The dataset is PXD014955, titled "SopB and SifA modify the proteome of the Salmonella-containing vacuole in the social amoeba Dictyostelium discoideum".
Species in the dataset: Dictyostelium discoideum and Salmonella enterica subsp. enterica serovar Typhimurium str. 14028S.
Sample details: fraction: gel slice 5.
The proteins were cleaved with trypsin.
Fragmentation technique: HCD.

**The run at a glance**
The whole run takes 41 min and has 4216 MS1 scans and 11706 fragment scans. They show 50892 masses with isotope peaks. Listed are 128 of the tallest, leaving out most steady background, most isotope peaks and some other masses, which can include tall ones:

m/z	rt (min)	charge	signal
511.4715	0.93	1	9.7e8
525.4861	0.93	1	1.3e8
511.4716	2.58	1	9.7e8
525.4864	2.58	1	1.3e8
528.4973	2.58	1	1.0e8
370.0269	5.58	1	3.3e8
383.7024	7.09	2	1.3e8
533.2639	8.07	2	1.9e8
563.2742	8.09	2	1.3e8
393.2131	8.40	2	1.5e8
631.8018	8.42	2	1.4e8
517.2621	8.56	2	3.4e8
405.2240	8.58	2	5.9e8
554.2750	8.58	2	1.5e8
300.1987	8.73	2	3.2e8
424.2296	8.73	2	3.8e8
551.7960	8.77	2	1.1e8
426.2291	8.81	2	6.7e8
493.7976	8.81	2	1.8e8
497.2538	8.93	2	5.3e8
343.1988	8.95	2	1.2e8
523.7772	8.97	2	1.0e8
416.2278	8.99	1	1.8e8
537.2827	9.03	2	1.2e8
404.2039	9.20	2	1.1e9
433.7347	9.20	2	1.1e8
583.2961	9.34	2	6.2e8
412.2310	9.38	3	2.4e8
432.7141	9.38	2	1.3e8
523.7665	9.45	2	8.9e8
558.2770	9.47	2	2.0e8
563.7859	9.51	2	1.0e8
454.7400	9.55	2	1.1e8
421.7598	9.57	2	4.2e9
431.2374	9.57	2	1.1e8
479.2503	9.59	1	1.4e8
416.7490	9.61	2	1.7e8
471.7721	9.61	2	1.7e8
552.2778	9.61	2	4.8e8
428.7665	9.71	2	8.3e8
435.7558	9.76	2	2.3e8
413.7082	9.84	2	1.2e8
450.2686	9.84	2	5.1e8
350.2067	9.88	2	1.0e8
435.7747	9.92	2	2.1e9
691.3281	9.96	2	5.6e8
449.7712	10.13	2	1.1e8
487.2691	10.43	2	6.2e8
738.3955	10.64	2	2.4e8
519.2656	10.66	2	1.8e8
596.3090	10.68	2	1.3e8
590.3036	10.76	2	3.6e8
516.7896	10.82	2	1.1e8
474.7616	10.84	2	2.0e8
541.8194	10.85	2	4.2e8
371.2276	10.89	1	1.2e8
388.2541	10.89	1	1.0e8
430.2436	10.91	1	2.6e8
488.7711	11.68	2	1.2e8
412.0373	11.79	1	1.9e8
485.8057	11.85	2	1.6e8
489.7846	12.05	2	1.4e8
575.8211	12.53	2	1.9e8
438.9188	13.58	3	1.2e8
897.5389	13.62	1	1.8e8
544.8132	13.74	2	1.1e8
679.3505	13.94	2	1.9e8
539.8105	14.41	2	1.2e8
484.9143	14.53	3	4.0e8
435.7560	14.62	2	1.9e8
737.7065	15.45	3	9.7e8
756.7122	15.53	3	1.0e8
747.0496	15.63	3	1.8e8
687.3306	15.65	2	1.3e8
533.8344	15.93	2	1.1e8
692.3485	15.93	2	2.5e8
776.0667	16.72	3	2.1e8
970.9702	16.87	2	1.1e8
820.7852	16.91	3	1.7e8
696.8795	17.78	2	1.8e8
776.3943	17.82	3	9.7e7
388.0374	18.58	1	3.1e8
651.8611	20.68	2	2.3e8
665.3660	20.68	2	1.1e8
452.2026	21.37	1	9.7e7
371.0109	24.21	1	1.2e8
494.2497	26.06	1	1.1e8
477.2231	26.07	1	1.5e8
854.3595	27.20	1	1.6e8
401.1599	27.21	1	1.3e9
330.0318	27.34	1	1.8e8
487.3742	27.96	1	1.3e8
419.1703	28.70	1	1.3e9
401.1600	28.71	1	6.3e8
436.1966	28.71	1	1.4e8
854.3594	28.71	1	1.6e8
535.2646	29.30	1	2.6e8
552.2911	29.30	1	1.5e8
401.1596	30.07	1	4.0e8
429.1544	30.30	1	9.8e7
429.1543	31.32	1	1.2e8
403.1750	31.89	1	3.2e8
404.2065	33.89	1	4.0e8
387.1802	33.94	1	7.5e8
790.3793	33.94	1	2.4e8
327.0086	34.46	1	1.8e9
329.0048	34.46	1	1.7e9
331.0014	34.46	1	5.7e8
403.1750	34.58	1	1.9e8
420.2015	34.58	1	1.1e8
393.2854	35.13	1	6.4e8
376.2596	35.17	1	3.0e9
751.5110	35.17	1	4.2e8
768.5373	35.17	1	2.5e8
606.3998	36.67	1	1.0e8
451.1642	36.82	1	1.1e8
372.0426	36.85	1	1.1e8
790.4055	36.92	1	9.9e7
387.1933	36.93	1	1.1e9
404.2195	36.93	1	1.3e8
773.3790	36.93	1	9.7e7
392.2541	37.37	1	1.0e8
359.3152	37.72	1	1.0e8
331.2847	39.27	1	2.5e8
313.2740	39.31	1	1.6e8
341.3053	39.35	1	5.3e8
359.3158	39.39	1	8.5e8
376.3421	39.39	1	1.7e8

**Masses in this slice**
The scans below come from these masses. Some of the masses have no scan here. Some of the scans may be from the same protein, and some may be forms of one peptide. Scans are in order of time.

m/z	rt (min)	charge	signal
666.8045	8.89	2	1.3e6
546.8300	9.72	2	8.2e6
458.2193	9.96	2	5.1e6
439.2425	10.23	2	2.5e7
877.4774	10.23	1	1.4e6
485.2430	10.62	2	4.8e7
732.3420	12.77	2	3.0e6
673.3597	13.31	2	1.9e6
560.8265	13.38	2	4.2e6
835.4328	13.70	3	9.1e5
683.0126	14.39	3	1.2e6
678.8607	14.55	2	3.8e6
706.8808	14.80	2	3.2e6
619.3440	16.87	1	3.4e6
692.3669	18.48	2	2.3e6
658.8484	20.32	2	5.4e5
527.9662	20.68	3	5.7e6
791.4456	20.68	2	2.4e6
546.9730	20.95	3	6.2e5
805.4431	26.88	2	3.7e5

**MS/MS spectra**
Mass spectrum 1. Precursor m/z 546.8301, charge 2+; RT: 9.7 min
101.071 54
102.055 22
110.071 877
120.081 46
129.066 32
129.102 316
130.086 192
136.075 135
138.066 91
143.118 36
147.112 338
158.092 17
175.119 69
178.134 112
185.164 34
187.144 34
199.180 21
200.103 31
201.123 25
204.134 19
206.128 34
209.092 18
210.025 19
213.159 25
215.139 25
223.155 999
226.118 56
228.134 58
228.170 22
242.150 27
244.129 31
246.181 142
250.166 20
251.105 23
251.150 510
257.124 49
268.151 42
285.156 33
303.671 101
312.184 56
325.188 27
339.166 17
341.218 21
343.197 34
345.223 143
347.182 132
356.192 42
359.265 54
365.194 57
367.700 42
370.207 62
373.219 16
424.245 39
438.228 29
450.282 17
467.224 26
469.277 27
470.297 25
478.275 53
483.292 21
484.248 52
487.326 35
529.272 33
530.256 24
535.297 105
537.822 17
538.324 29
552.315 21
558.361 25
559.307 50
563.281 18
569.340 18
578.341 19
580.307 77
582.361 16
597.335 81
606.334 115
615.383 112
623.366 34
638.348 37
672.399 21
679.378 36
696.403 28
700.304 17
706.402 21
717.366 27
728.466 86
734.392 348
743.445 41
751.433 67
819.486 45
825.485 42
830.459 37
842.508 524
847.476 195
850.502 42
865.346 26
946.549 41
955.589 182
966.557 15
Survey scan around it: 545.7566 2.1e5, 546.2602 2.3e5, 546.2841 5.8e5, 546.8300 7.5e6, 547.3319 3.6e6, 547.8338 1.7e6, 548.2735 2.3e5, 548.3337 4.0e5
Best hit: HINLGAQLVK 99%
Assigned peaks: 101.071 imm. Q; 110.071 imm. H; 129.066 GA internal; 129.102 y1-H2O; 130.086 y1-NH3; 147.112 y1; 185.164 LV-CO internal; 200.103 AQ internal; 213.159 LV internal; 223.155 a2; 228.134 IN internal; 228.170 y2-H2O; 242.150 QL internal; 246.181 y2; 251.150 b2; 257.124 GAQ internal; 268.151 b5(2+); 285.156 NLG internal; 303.671 b6(2+); 341.218 INL internal; 347.182 b3-H2O; 356.192 NLGA internal; 359.265 y3; 365.194 b3; 367.700 b7(2+); 370.207 LGAQ internal; 424.245 b8(2+); 450.282 a4; 470.297 y4-NH3; 478.275 b4; 487.326 y4; 535.297 b5; 537.822 prec-H2O(2+); 558.361 y5; 578.341 a6; 606.334 b6; 615.383 y6; 706.402 a7; 717.366 b7-NH3; 728.466 y7; 734.392 b7; 819.486 a8; 825.485 y8-NH3; 842.508 y8; 847.476 b8; 946.549 b9; 955.589 y9
Looks chimeric with: DKVITVGFSK (2+, m/z 547.32): 244.129 b2; 343.197 b3; 638.348 y6; 751.433 y7; 850.502 y8

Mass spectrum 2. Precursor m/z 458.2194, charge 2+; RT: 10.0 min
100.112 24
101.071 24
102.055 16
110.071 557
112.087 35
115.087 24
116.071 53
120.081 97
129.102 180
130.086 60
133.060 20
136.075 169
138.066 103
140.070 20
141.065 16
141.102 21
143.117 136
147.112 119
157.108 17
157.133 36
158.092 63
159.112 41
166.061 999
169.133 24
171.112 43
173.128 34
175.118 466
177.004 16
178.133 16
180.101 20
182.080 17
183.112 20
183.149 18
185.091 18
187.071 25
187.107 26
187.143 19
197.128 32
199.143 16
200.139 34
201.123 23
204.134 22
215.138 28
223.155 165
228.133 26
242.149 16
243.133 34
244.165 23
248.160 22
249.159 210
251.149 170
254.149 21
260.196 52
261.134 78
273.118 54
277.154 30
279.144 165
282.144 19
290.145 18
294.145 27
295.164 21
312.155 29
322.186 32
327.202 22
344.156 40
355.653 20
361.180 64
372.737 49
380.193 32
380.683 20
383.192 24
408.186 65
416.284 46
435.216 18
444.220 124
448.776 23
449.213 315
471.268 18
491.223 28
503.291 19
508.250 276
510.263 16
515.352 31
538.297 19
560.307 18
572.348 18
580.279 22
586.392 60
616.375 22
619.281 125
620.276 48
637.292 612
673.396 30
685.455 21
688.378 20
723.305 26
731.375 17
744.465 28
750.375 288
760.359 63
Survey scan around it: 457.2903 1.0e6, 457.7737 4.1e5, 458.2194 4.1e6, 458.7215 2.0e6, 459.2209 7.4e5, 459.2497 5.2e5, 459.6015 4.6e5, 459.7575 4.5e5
Best hit: (fo)-HIEFADR 90%
Assigned peaks: 102.055 imm. E; 110.071 imm. H; 112.087 imm. R-NH3; 120.081 imm. F; 138.066 a1; 157.108 y1-H2O; 158.092 y1-NH3; 166.061 b1; 175.118 y1; 187.071 AD internal; 215.138 IE-CO internal; 243.133 IE internal; 251.149 a2; 261.134 b2-H2O; 273.118 y2-NH3; 279.144 b2; 290.145 y2; 344.156 y3-NH3; 361.180 y3; 380.193 a3; 408.186 b3; 449.213 prec-H2O(2+); 491.223 y4-NH3; 508.250 y4; 619.281 y5-H2O; 637.292 y5; 723.305 b6-H2O; 750.375 y6

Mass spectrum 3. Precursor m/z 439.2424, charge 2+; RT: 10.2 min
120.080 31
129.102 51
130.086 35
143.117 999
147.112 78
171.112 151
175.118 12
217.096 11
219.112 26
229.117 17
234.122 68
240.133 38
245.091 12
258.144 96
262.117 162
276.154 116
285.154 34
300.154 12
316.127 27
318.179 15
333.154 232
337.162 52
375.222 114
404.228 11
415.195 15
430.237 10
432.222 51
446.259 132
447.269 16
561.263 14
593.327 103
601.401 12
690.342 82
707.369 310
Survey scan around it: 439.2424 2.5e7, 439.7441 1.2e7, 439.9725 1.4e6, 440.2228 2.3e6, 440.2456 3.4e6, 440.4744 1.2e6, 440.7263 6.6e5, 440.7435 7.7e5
Best hit: GINFAVEK 95%
Assigned peaks: 120.080 imm. F; 129.102 y1-H2O; 130.086 y1-NH3; 143.117 a2; 147.112 y1; 171.112 b2; 219.112 FA internal; 229.117 VE internal; 234.122 NF-CO internal; 258.144 y2-H2O; 262.117 NF internal; 276.154 y2; 285.154 b3; 300.154 AVE internal; 318.179 FAV internal; 333.154 NFA internal; 375.222 y3; 404.228 a4; 415.195 b4-NH3; 430.237 prec-H2O(2+); 432.222 b4; 446.259 y4; 593.327 y5; 690.342 y6-NH3; 707.369 y6

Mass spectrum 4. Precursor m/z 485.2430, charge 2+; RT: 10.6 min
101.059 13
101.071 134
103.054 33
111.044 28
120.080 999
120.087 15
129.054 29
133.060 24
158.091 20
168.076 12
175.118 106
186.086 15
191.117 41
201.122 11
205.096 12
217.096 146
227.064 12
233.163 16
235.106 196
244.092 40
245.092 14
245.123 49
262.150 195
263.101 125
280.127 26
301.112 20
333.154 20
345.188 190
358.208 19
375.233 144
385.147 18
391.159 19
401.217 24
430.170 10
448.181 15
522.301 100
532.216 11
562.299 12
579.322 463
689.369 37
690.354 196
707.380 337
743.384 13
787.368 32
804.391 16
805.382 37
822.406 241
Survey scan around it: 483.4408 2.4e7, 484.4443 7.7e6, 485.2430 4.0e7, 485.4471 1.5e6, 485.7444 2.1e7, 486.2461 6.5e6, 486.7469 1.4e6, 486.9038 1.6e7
Best hit: FDQGFISR 99%
Assigned peaks: 101.071 imm. Q; 120.080 imm. F; 158.091 y1-NH3; 175.118 y1; 186.086 QG internal; 201.122 IS internal; 205.096 GF internal; 235.106 a2; 244.092 DQ internal; 245.092 b2-H2O; 245.123 y2-NH3; 262.150 y2; 263.101 b2; 301.112 DQG internal; 333.154 QGF internal; 345.188 y6-H2O(2+); 358.208 y3-NH3; 375.233 y3; 391.159 b3; 430.170 b4-H2O; 448.181 b4; 522.301 y4; 562.299 y5-NH3; 579.322 y5; 689.369 y6-H2O; 690.354 y6-NH3; 707.380 y6; 804.391 y7-H2O; 805.382 y7-NH3; 822.406 y7

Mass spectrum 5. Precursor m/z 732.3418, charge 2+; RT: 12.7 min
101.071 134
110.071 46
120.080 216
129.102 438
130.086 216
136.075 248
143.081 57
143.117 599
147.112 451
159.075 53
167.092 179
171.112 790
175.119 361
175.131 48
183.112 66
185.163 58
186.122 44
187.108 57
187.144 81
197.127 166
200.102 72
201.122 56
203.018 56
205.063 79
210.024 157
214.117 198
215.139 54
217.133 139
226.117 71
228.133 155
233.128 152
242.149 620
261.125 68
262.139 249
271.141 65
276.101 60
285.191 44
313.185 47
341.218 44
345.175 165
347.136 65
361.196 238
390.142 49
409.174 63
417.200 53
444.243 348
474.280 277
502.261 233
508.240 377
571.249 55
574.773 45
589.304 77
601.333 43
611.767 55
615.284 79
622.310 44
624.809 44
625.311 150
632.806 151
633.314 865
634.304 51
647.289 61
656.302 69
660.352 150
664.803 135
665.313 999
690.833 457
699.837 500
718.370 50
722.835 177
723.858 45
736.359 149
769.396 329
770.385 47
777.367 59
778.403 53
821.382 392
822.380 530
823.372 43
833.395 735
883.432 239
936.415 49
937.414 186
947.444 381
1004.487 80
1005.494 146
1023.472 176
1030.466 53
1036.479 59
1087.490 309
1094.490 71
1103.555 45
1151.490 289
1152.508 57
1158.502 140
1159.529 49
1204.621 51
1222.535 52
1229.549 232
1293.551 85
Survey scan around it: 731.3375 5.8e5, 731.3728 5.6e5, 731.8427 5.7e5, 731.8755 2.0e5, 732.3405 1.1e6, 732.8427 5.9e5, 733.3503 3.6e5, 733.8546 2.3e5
Best hit: AVAAGM(ox)NPM(ox)DLWR 99%
Assigned peaks: 143.117 a2; 171.112 b2; 175.119 y1; 200.102 AAG internal; 242.149 b3; 276.101 AGM(ox) internal; 285.191 a4; 313.185 b4; 347.136 AAGM(ox) internal; 361.196 y2; 390.142 AGM(ox)N internal; 417.200 y6(2+); 474.280 y3; 589.304 y4; 611.767 y10(2+); 615.284 y11-CH4SO(2+); 647.289 y11(2+); 769.396 y6-CH4SO; 833.395 y6; 883.432 y7-CH4SO; 947.444 y7; 1030.466 y8-CH4SO; 1087.490 y9-CH4SO; 1151.490 y9; 1222.535 y10; 1293.551 y11

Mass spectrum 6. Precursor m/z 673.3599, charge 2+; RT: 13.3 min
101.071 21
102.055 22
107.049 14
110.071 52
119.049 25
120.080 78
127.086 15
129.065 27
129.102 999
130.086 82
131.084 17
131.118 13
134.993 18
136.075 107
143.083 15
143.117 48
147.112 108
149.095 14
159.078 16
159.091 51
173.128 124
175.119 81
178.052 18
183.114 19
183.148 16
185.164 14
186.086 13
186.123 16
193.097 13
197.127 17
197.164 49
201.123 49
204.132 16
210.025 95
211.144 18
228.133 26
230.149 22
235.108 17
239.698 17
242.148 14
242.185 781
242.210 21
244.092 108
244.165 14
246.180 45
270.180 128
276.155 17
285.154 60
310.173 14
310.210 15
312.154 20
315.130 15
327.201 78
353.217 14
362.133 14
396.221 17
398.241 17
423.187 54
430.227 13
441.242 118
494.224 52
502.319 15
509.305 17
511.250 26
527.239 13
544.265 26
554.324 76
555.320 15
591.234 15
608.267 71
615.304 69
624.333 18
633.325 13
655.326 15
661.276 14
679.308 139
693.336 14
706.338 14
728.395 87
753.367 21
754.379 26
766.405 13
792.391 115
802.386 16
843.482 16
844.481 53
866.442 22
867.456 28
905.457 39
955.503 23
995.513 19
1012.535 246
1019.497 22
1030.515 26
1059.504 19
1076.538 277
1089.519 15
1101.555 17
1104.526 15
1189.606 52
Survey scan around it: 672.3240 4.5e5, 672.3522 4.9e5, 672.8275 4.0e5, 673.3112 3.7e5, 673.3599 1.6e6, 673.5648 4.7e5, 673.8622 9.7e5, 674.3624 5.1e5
Best hit: (cam)-VIGNLIANAM(ox)EK 90%
Assigned peaks: 102.055 imm. E; 129.102 a1; 130.086 y1-NH3; 147.112 y1; 186.086 AN internal; 228.133 NL internal; 242.185 a2; 270.180 b2; 276.155 y2; 285.154 IGN internal; 327.201 b3; 398.241 IGNL internal; 423.187 y3; 430.227 y4-CH4SO; 441.242 b4; 494.224 y4; 544.265 y5-CH4SO; 554.324 b5; 591.234 y5-NH3; 608.267 y5; 615.304 y6-CH4SO; 679.308 y6; 792.391 y7; 905.457 y8; 1012.535 y10-CH4SO; 1019.497 y9; 1059.504 y10-NH3; 1076.538 y10; 1189.606 y11

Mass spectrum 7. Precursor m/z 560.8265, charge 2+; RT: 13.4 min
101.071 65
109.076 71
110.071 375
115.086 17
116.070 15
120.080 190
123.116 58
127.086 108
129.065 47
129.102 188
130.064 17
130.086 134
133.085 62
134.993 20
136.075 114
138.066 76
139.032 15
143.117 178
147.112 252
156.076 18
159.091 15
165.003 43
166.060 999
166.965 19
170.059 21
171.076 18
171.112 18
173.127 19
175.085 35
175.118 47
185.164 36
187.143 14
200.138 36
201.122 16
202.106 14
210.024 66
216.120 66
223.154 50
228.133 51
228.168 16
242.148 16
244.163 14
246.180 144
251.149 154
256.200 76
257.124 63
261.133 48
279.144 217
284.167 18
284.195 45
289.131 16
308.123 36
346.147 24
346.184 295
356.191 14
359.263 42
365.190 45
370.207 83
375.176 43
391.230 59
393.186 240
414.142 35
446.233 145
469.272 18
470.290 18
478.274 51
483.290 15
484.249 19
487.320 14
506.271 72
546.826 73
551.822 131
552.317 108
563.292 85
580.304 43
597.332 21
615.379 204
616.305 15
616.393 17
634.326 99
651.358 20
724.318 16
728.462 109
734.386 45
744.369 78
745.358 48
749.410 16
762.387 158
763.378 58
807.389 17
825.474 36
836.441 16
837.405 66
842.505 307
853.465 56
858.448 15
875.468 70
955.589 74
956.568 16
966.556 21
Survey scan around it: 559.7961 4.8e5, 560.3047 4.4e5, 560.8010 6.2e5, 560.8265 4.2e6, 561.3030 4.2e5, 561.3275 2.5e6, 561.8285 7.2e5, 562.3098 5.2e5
Against scan 1, this peptide measures about 27.99 Da heavier. Shared peaks include scan 1's y1, y2, y3, y4, y6, y7, y8 and y9. Shifted by that mass: that scan's b2 to 279.144, b3 to 393.186, b4 to 506.271, b5 to 563.292, b6 to 634.326.
Best hit: (fo)-HINLGAQLVK 85%
Assigned peaks: 101.071 imm. Q; 110.071 imm. H; 129.065 GA internal; 129.102 y1-H2O; 130.086 y1-NH3; 138.066 a1; 143.117 LG-CO internal; 147.112 y1; 166.060 b1; 171.112 LG internal; 200.138 IN-CO internal; 228.133 IN internal; 228.168 y2-H2O; 242.148 QL internal; 246.180 y2; 251.149 a2; 257.124 GAQ internal; 261.133 b2-H2O; 279.144 b2; 356.191 NLGA internal; 359.263 y3; 365.190 a3; 370.207 LGAQ internal; 375.176 b3-H2O; 393.186 b3; 470.290 y4-NH3; 478.274 a4; 487.320 y4; 506.271 b4; 551.822 prec-H2O(2+); 552.317 prec-NH3(2+); 563.292 b5; 615.379 y6; 634.326 b6; 728.462 y7; 734.386 a7; 744.369 b7-H2O; 745.358 b7-NH3; 762.387 b7; 825.474 y8-NH3; 842.505 y8; 858.448 b8-NH3; 875.468 b8; 955.589 y9

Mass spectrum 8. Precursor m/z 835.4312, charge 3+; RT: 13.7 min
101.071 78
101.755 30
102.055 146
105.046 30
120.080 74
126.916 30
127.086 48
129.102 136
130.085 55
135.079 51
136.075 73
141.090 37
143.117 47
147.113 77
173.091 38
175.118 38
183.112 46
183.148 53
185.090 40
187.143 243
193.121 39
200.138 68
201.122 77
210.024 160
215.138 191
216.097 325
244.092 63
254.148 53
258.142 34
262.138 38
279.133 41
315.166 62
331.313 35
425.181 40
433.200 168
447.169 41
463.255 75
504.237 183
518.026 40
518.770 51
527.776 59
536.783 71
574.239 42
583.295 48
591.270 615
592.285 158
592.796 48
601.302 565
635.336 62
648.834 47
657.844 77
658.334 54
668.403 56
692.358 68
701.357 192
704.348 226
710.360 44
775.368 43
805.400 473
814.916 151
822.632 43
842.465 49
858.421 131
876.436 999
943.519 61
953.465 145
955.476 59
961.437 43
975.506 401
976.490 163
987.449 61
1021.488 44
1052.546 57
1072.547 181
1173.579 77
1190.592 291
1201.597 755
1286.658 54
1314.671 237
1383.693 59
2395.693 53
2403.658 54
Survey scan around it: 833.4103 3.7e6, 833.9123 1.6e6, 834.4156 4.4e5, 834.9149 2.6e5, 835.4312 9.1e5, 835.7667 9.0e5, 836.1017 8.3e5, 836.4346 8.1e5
Best hit: TISRPISSTEEISQVATISANGDK 99%
Assigned peaks: 101.071 imm. Q; 102.055 imm. E; 129.102 y1-H2O; 130.085 y1-NH3; 147.113 y1; 173.091 AT internal; 183.112 IS-H2O internal; 187.143 a2; 201.122 IS internal; 215.138 b2; 216.097 SQ internal; 262.138 y2; 315.166 SQV internal; 433.200 y4; 447.169 STEE internal; 463.255 b9-H2O(2+); 504.237 y5; 527.776 b10-H2O(2+); 536.783 b10(2+); 574.239 y6-NH3; 591.270 y6; 592.796 b11-NH3(2+); 601.302 b11(2+); 648.834 b12-H2O(2+); 657.844 b12(2+); 668.403 b6; 692.358 b13-H2O(2+); 701.357 b13(2+); 704.348 y7; 805.400 y8; 814.916 b15(2+); 842.465 b8; 858.421 y9-H2O; 876.436 y9; 943.519 b9; 975.506 y10; 1072.547 b10; 1173.579 y12-NH3; 1190.592 y12; 1201.597 b11; 1286.658 y13-NH3; 1314.671 b12; 1383.693 b13-H2O

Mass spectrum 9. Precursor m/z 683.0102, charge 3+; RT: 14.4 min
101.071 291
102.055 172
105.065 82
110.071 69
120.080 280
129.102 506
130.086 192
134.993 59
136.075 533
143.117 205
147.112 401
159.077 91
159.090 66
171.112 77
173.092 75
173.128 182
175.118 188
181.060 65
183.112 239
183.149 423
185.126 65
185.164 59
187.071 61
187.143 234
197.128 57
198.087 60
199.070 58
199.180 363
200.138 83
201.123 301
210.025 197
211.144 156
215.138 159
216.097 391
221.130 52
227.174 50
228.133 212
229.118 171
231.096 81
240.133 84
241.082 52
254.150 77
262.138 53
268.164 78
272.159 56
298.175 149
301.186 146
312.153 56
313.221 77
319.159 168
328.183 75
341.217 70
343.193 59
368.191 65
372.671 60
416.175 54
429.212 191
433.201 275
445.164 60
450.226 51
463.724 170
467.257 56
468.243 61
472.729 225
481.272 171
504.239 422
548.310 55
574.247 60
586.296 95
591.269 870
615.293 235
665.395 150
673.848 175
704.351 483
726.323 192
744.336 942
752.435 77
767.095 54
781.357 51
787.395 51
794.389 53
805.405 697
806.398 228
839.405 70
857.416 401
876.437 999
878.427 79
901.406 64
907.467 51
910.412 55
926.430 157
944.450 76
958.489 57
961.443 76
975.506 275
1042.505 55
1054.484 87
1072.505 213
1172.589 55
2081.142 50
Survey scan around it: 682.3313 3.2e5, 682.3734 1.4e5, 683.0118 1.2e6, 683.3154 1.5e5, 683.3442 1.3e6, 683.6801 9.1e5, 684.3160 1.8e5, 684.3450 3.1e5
Against scan 8, the neutral mass is about 457.26 Da lighter. Recurring here: scan 8's y2, y4, y5, y6, y7, y8, y9 and y10. Moved by the same mass: scan 8's b6 to 211.144 (b2 here), b10 to 615.293 (b6 here), b11 to 744.336 (b7 here), b12 to 857.416 (b8 here).
Best hit: PISSTEEISQVATISANGDK 99%
Assigned peaks: 101.071 imm. Q; 102.055 imm. E; 129.102 y1-H2O; 130.086 y1-NH3; 143.117 VA-CO internal; 147.112 y1; 159.077 SA internal; 171.112 VA internal; 173.092 AT internal; 173.128 IS-CO internal; 183.112 IS-H2O internal; 183.149 a2; 187.143 TI-CO internal; 197.128 TI-H2O internal; 198.087 SQ-H2O internal; 200.138 QV-CO internal; 201.123 IS internal; 211.144 b2; 215.138 TI internal; 216.097 SQ internal; 228.133 QV internal; 231.096 TE internal; 254.150 VAT-H2O internal; 262.138 y2; 272.159 VAT internal; 298.175 b3; 319.159 y3; 416.175 y4-NH3; 433.201 y4; 468.243 b5-H2O; 504.239 y5; 574.247 y6-NH3; 591.269 y6; 615.293 b6; 704.351 y7; 726.323 b7-H2O; 744.336 b7; 787.395 y8-H2O; 805.405 y8; 839.405 b8-H2O; 857.416 b8; 876.437 y9; 944.450 b9; 975.506 y10; 1072.505 b10; 1172.589 y12-H2O

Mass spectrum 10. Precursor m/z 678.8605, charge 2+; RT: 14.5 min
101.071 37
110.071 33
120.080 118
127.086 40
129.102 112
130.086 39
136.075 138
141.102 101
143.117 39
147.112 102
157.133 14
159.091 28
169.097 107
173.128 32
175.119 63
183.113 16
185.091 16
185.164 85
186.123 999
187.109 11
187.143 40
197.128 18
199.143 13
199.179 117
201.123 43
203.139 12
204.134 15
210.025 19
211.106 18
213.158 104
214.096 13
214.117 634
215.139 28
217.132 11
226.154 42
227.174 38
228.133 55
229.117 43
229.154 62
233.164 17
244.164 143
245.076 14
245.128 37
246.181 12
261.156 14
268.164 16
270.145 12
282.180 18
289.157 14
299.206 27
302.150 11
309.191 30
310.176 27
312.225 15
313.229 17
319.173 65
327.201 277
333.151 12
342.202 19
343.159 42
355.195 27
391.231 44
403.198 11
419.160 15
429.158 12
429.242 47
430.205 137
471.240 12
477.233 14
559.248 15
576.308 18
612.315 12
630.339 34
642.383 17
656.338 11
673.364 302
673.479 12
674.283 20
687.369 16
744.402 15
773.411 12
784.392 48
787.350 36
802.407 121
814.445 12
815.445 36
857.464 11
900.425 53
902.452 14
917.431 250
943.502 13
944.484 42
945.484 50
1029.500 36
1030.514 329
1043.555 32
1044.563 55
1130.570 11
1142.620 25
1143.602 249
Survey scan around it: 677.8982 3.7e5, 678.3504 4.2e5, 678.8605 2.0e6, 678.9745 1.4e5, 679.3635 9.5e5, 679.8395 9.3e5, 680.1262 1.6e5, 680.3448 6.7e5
Best hit: NVILDQ(deam)PFGQPK 99%
Assigned peaks: 101.071 imm. Q; 120.080 imm. F; 129.102 y1-H2O; 130.086 y1-NH3; 147.112 y1; 185.164 VI-CO internal; 186.123 a2; 199.179 IL-CO internal; 201.123 LD-CO internal; 213.158 VI internal; 214.117 b2; 217.132 PF-CO internal; 226.154 y2-H2O; 227.174 IL internal; 229.117 LD internal; 244.164 y2; 245.076 DQ(deam) internal; 245.128 PF internal; 299.206 a3; 302.150 PFG internal; 309.191 b3-H2O; 310.176 b3-NH3; 327.201 b3; 342.202 ILD internal; 355.195 y3-NH3; 429.242 y4; 430.205 PFGQ internal; 471.240 ILDQ(deam) internal; 576.308 y5; 656.338 y6-NH3; 673.364 y6; 802.407 y7; 917.431 y8; 1030.514 y9; 1143.602 y10

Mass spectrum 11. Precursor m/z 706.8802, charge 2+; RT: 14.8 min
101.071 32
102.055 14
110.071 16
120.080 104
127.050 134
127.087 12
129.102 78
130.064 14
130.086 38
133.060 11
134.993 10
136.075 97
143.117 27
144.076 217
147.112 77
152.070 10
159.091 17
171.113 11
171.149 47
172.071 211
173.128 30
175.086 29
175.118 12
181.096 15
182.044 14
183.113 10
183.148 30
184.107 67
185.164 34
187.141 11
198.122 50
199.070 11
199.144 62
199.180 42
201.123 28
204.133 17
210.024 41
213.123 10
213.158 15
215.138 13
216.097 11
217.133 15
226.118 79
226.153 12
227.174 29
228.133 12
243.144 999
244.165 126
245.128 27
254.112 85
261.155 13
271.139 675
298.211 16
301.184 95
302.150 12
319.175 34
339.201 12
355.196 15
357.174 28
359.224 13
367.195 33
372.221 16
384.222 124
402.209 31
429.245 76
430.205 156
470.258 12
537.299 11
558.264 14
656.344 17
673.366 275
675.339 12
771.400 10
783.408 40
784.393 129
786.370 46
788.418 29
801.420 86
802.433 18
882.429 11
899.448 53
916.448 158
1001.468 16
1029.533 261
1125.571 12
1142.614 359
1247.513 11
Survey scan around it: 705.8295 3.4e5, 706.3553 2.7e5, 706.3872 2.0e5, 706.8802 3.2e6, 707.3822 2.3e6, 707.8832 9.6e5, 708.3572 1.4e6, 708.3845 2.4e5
Against scan 10, this peptide measures about 56.04 Da heavier. The peaks in common include that scan's y1, y2, y4 and y6.
Best hit: (cam)-NVILDQPFGQPK 85%
Assigned peaks: 101.071 imm. Q; 120.080 imm. F; 129.102 y1-H2O; 130.086 y1-NH3; 144.076 a1; 147.112 y1; 172.071 b1; 185.164 VI-CO internal; 198.122 QP-CO internal; 199.180 IL-CO internal; 213.158 VI internal; 217.133 PF-CO internal; 226.118 QP internal; 226.153 y2-H2O; 227.174 IL internal; 243.144 a2; 244.165 y2; 245.128 PF internal; 254.112 b2-NH3; 271.139 b2; 302.150 PFG internal; 355.196 y3-NH3; 357.174 LDQ internal; 367.195 b3-NH3; 372.221 y3; 384.222 b3; 429.245 y4; 430.205 QPFG internal; 470.258 ILDQ internal; 656.344 y6-NH3; 673.366 y6; 784.393 y7-NH3; 801.420 y7; 916.448 y8; 1029.533 y9; 1142.614 y10

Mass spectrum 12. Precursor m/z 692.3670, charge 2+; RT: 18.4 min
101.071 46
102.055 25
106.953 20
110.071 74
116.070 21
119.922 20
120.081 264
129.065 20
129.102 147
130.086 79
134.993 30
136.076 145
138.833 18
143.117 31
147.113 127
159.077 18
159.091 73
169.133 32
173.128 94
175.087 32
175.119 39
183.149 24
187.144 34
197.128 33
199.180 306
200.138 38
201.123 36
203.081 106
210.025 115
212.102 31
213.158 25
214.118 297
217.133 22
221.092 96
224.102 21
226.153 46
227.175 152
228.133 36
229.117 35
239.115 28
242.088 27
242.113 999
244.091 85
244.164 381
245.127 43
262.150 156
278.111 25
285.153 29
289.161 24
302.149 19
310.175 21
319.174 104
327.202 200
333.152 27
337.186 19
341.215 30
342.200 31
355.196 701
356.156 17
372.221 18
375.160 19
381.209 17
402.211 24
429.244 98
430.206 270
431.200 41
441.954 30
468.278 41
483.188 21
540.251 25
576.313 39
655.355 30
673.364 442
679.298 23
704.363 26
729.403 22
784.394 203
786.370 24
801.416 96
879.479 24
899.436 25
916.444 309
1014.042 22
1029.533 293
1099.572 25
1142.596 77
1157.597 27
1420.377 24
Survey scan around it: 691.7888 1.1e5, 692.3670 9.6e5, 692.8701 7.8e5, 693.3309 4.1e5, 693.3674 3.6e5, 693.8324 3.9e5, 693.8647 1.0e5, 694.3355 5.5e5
Relative to scan 11, the neutral mass is about 29.03 Da lighter. The peaks in common include scan 11's y1, y2, y3, y4, y6, y7, y8 and y9. Shifted by that mass: scan 11's b2 to 242.113, b3 to 355.196.
Best hit: (fo)-NVILDQPFGQPK 90%
Assigned peaks: 101.071 imm. Q; 120.081 imm. F; 129.102 y1-H2O; 130.086 y1-NH3; 147.113 y1; 199.180 IL-CO internal; 201.123 LD-CO internal; 213.158 VI internal; 214.118 a2; 217.133 PF-CO internal; 224.102 b2-H2O; 226.153 y2-H2O; 227.175 IL internal; 229.117 LD internal; 242.113 b2; 244.091 DQ internal; 244.164 y2; 245.127 PF internal; 302.149 PFG internal; 327.202 a3; 333.152 FGQ internal; 337.186 y6(2+); 342.200 ILD internal; 355.196 b3; 372.221 y3; 429.244 y4; 430.206 QPFG internal; 468.278 b4; 576.313 y5; 673.364 y6; 784.394 y7-NH3; 801.416 y7; 916.444 y8; 1029.533 y9

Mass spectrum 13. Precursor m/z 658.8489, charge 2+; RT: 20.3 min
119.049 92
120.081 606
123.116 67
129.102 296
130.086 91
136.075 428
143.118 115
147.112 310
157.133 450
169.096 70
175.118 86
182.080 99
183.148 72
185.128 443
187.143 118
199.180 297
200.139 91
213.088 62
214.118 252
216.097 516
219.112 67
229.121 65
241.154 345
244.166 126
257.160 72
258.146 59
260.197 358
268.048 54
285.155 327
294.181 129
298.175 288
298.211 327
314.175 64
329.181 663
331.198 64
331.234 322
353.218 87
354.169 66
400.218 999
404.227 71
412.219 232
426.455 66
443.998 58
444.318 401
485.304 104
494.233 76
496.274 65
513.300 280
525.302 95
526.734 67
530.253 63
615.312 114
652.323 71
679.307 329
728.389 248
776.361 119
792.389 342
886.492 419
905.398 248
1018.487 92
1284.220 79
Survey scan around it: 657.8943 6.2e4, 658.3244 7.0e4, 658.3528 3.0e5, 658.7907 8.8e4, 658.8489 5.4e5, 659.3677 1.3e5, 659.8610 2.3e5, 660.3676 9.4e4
Relative to scan 6, the neutral mass is about 29.02 Da lighter. Shared peaks include that scan's y1, y6 and y7. Moved by the same mass: scan 6's b2 to 241.154, b3 to 298.175, b4 to 412.219, b5 to 525.302.
Best hit: (fo)-VIGNLIANAM(ox)EK 90%
Assigned peaks: 129.102 y1-H2O; 130.086 y1-NH3; 147.112 y1; 241.154 b2; 258.146 y2-H2O; 298.175 b3; 412.219 b4; 525.302 b5; 615.312 y6-CH4SO; 679.307 y6; 728.389 y7-CH4SO; 792.389 y7

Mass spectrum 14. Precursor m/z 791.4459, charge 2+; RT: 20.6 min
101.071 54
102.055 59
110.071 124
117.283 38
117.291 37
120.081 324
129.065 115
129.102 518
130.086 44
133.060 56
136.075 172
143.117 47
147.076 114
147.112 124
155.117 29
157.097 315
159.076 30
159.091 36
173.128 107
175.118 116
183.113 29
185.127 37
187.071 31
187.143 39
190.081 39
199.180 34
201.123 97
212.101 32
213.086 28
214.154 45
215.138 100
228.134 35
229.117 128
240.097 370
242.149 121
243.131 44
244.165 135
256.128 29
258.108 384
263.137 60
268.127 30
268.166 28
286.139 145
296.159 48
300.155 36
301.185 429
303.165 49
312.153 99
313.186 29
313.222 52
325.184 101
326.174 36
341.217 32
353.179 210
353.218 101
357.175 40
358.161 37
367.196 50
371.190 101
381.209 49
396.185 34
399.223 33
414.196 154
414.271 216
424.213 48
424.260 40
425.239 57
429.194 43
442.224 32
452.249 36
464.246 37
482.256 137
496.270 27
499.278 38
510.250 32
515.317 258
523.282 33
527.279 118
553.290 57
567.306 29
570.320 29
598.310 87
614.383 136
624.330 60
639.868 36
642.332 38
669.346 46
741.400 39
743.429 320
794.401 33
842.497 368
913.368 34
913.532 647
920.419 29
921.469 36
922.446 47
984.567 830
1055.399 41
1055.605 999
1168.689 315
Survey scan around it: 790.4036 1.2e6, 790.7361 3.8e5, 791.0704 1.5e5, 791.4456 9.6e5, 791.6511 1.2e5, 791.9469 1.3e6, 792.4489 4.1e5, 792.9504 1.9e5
Best hit: GVEQLAAAVEVTLGPK 99%
Assigned peaks: 101.071 imm. Q; 102.055 imm. E; 129.102 a2; 130.086 y1-NH3; 147.112 y1; 157.097 b2; 173.128 VT-CO internal; 183.113 VT-H2O internal; 185.127 LA internal; 187.143 TL-CO internal; 201.123 VT internal; 214.154 QL-CO internal; 215.138 TL internal; 229.117 VE internal; 240.097 EQ-H2O internal; 242.149 QL internal; 244.165 y2; 258.108 EQ internal; 268.127 b3-H2O; 268.166 LGP internal; 286.139 b3; 300.155 AVE internal; 301.185 y3; 313.186 QLA internal; 353.179 EQL-H2O internal; 357.175 VEQ internal; 371.190 EQL internal; 396.185 b4-H2O; 399.223 AVEV internal; 414.196 b4; 414.271 y4; 510.250 b5-NH3; 515.317 y5; 527.279 b5; 570.320 a6; 598.310 b6; 614.383 y6; 639.868 y13-H2O(2+); 669.346 b7; 743.429 y7; 842.497 y8; 913.532 y9; 984.567 y10; 1055.605 y11; 1168.689 y12

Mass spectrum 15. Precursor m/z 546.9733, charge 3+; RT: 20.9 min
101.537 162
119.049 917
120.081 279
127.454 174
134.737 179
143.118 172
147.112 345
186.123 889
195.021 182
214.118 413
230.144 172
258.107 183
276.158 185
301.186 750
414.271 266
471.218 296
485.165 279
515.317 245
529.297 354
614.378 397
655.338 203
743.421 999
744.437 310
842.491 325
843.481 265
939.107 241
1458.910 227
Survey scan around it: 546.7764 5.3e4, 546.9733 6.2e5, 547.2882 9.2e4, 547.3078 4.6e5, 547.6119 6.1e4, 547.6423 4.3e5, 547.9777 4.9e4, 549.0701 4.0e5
Compared with scan 14, this peptide measures about 57.02 Da heavier. The peaks in common include that scan's y1, y3, y4, y5, y6, y7 and y8. Moved by the same mass: that scan's b2 to 214.118, b4 to 471.218, b6 to 655.338.
Best hit: (cam)-GVEQLAAAVEVTLGPK 65%
Assigned peaks: 147.112 y1; 186.123 a2; 214.118 b2; 258.107 EQ internal; 301.186 y3; 414.271 y4; 471.218 b4; 515.317 y5; 614.378 y6; 655.338 b6; 743.421 y7; 842.491 y8

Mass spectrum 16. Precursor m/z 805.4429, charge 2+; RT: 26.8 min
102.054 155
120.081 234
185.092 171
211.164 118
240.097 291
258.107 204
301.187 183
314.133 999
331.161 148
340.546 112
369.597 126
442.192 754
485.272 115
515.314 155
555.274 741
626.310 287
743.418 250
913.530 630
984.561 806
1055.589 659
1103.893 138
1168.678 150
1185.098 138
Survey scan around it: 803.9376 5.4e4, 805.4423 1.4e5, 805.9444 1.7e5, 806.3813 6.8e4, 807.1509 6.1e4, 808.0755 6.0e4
Against scan 14, this peptide measures about 27.99 Da heavier. Recurring here: scan 14's y3, y5, y7, y9, y10, y11 and y12. Moved by the same mass: scan 14's b2 to 185.092, b3 to 314.133, b4 to 442.192, b5 to 555.274, b6 to 626.310.
Best hit: (fo)-GVEQLAAAVEVTLGPK 90%
Assigned peaks: 102.054 imm. E; 185.092 b2; 240.097 EQ-H2O internal; 258.107 EQ internal; 301.187 y3; 314.133 b3; 442.192 b4; 515.314 y5; 555.274 b5; 626.310 b6; 743.418 y7; 913.530 y9; 984.561 y10; 1055.589 y11; 1168.678 y12

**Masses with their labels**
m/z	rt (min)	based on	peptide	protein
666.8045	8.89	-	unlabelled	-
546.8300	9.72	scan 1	HINLGAQLVK	hspA
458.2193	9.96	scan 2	(fo)-HIEFADR	hspA
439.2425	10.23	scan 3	GINFAVEK	hspA
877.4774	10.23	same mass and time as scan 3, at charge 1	GINFAVEK	hspA
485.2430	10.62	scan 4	FDQGFISR	hspA
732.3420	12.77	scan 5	AVAAGM(ox)NPM(ox)DLWR	hspA
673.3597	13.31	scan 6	(cam)-VIGNLIANAM(ox)EK	hspA
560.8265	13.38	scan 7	(fo)-HINLGAQLVK	hspA
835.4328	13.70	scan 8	TISRPISSTEEISQVATISANGDK	hspA
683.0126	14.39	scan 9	PISSTEEISQVATISANGDK	hspA
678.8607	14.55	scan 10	NVILDQ(deam)PFGQPK	hspA
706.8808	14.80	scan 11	(cam)-NVILDQPFGQPK	hspA
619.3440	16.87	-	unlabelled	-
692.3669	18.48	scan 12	(fo)-NVILDQPFGQPK	hspA
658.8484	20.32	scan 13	(fo)-VIGNLIANAM(ox)EK	hspA
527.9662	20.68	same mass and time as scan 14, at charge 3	GVEQLAAAVEVTLGPK	hspA
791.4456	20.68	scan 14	GVEQLAAAVEVTLGPK	hspA
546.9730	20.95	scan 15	(cam)-GVEQLAAAVEVTLGPK (uncertain)	hspA, if the peptide is right
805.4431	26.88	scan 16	(fo)-GVEQLAAAVEVTLGPK	hspA

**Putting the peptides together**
- Scans 1, 2, 3, 4, 5, 6, 7, 8, 9, 10, 11, 12, 13, 14 and 16: 10 peptides of 60 kDa heat shock protein, mitochondrial (hspA, Q54J97). These scans cover residues 36-51, 54-65, 76-92, 123-143, 150-185 and 212-219 of its 556 residues. Scan 15 may belong here too.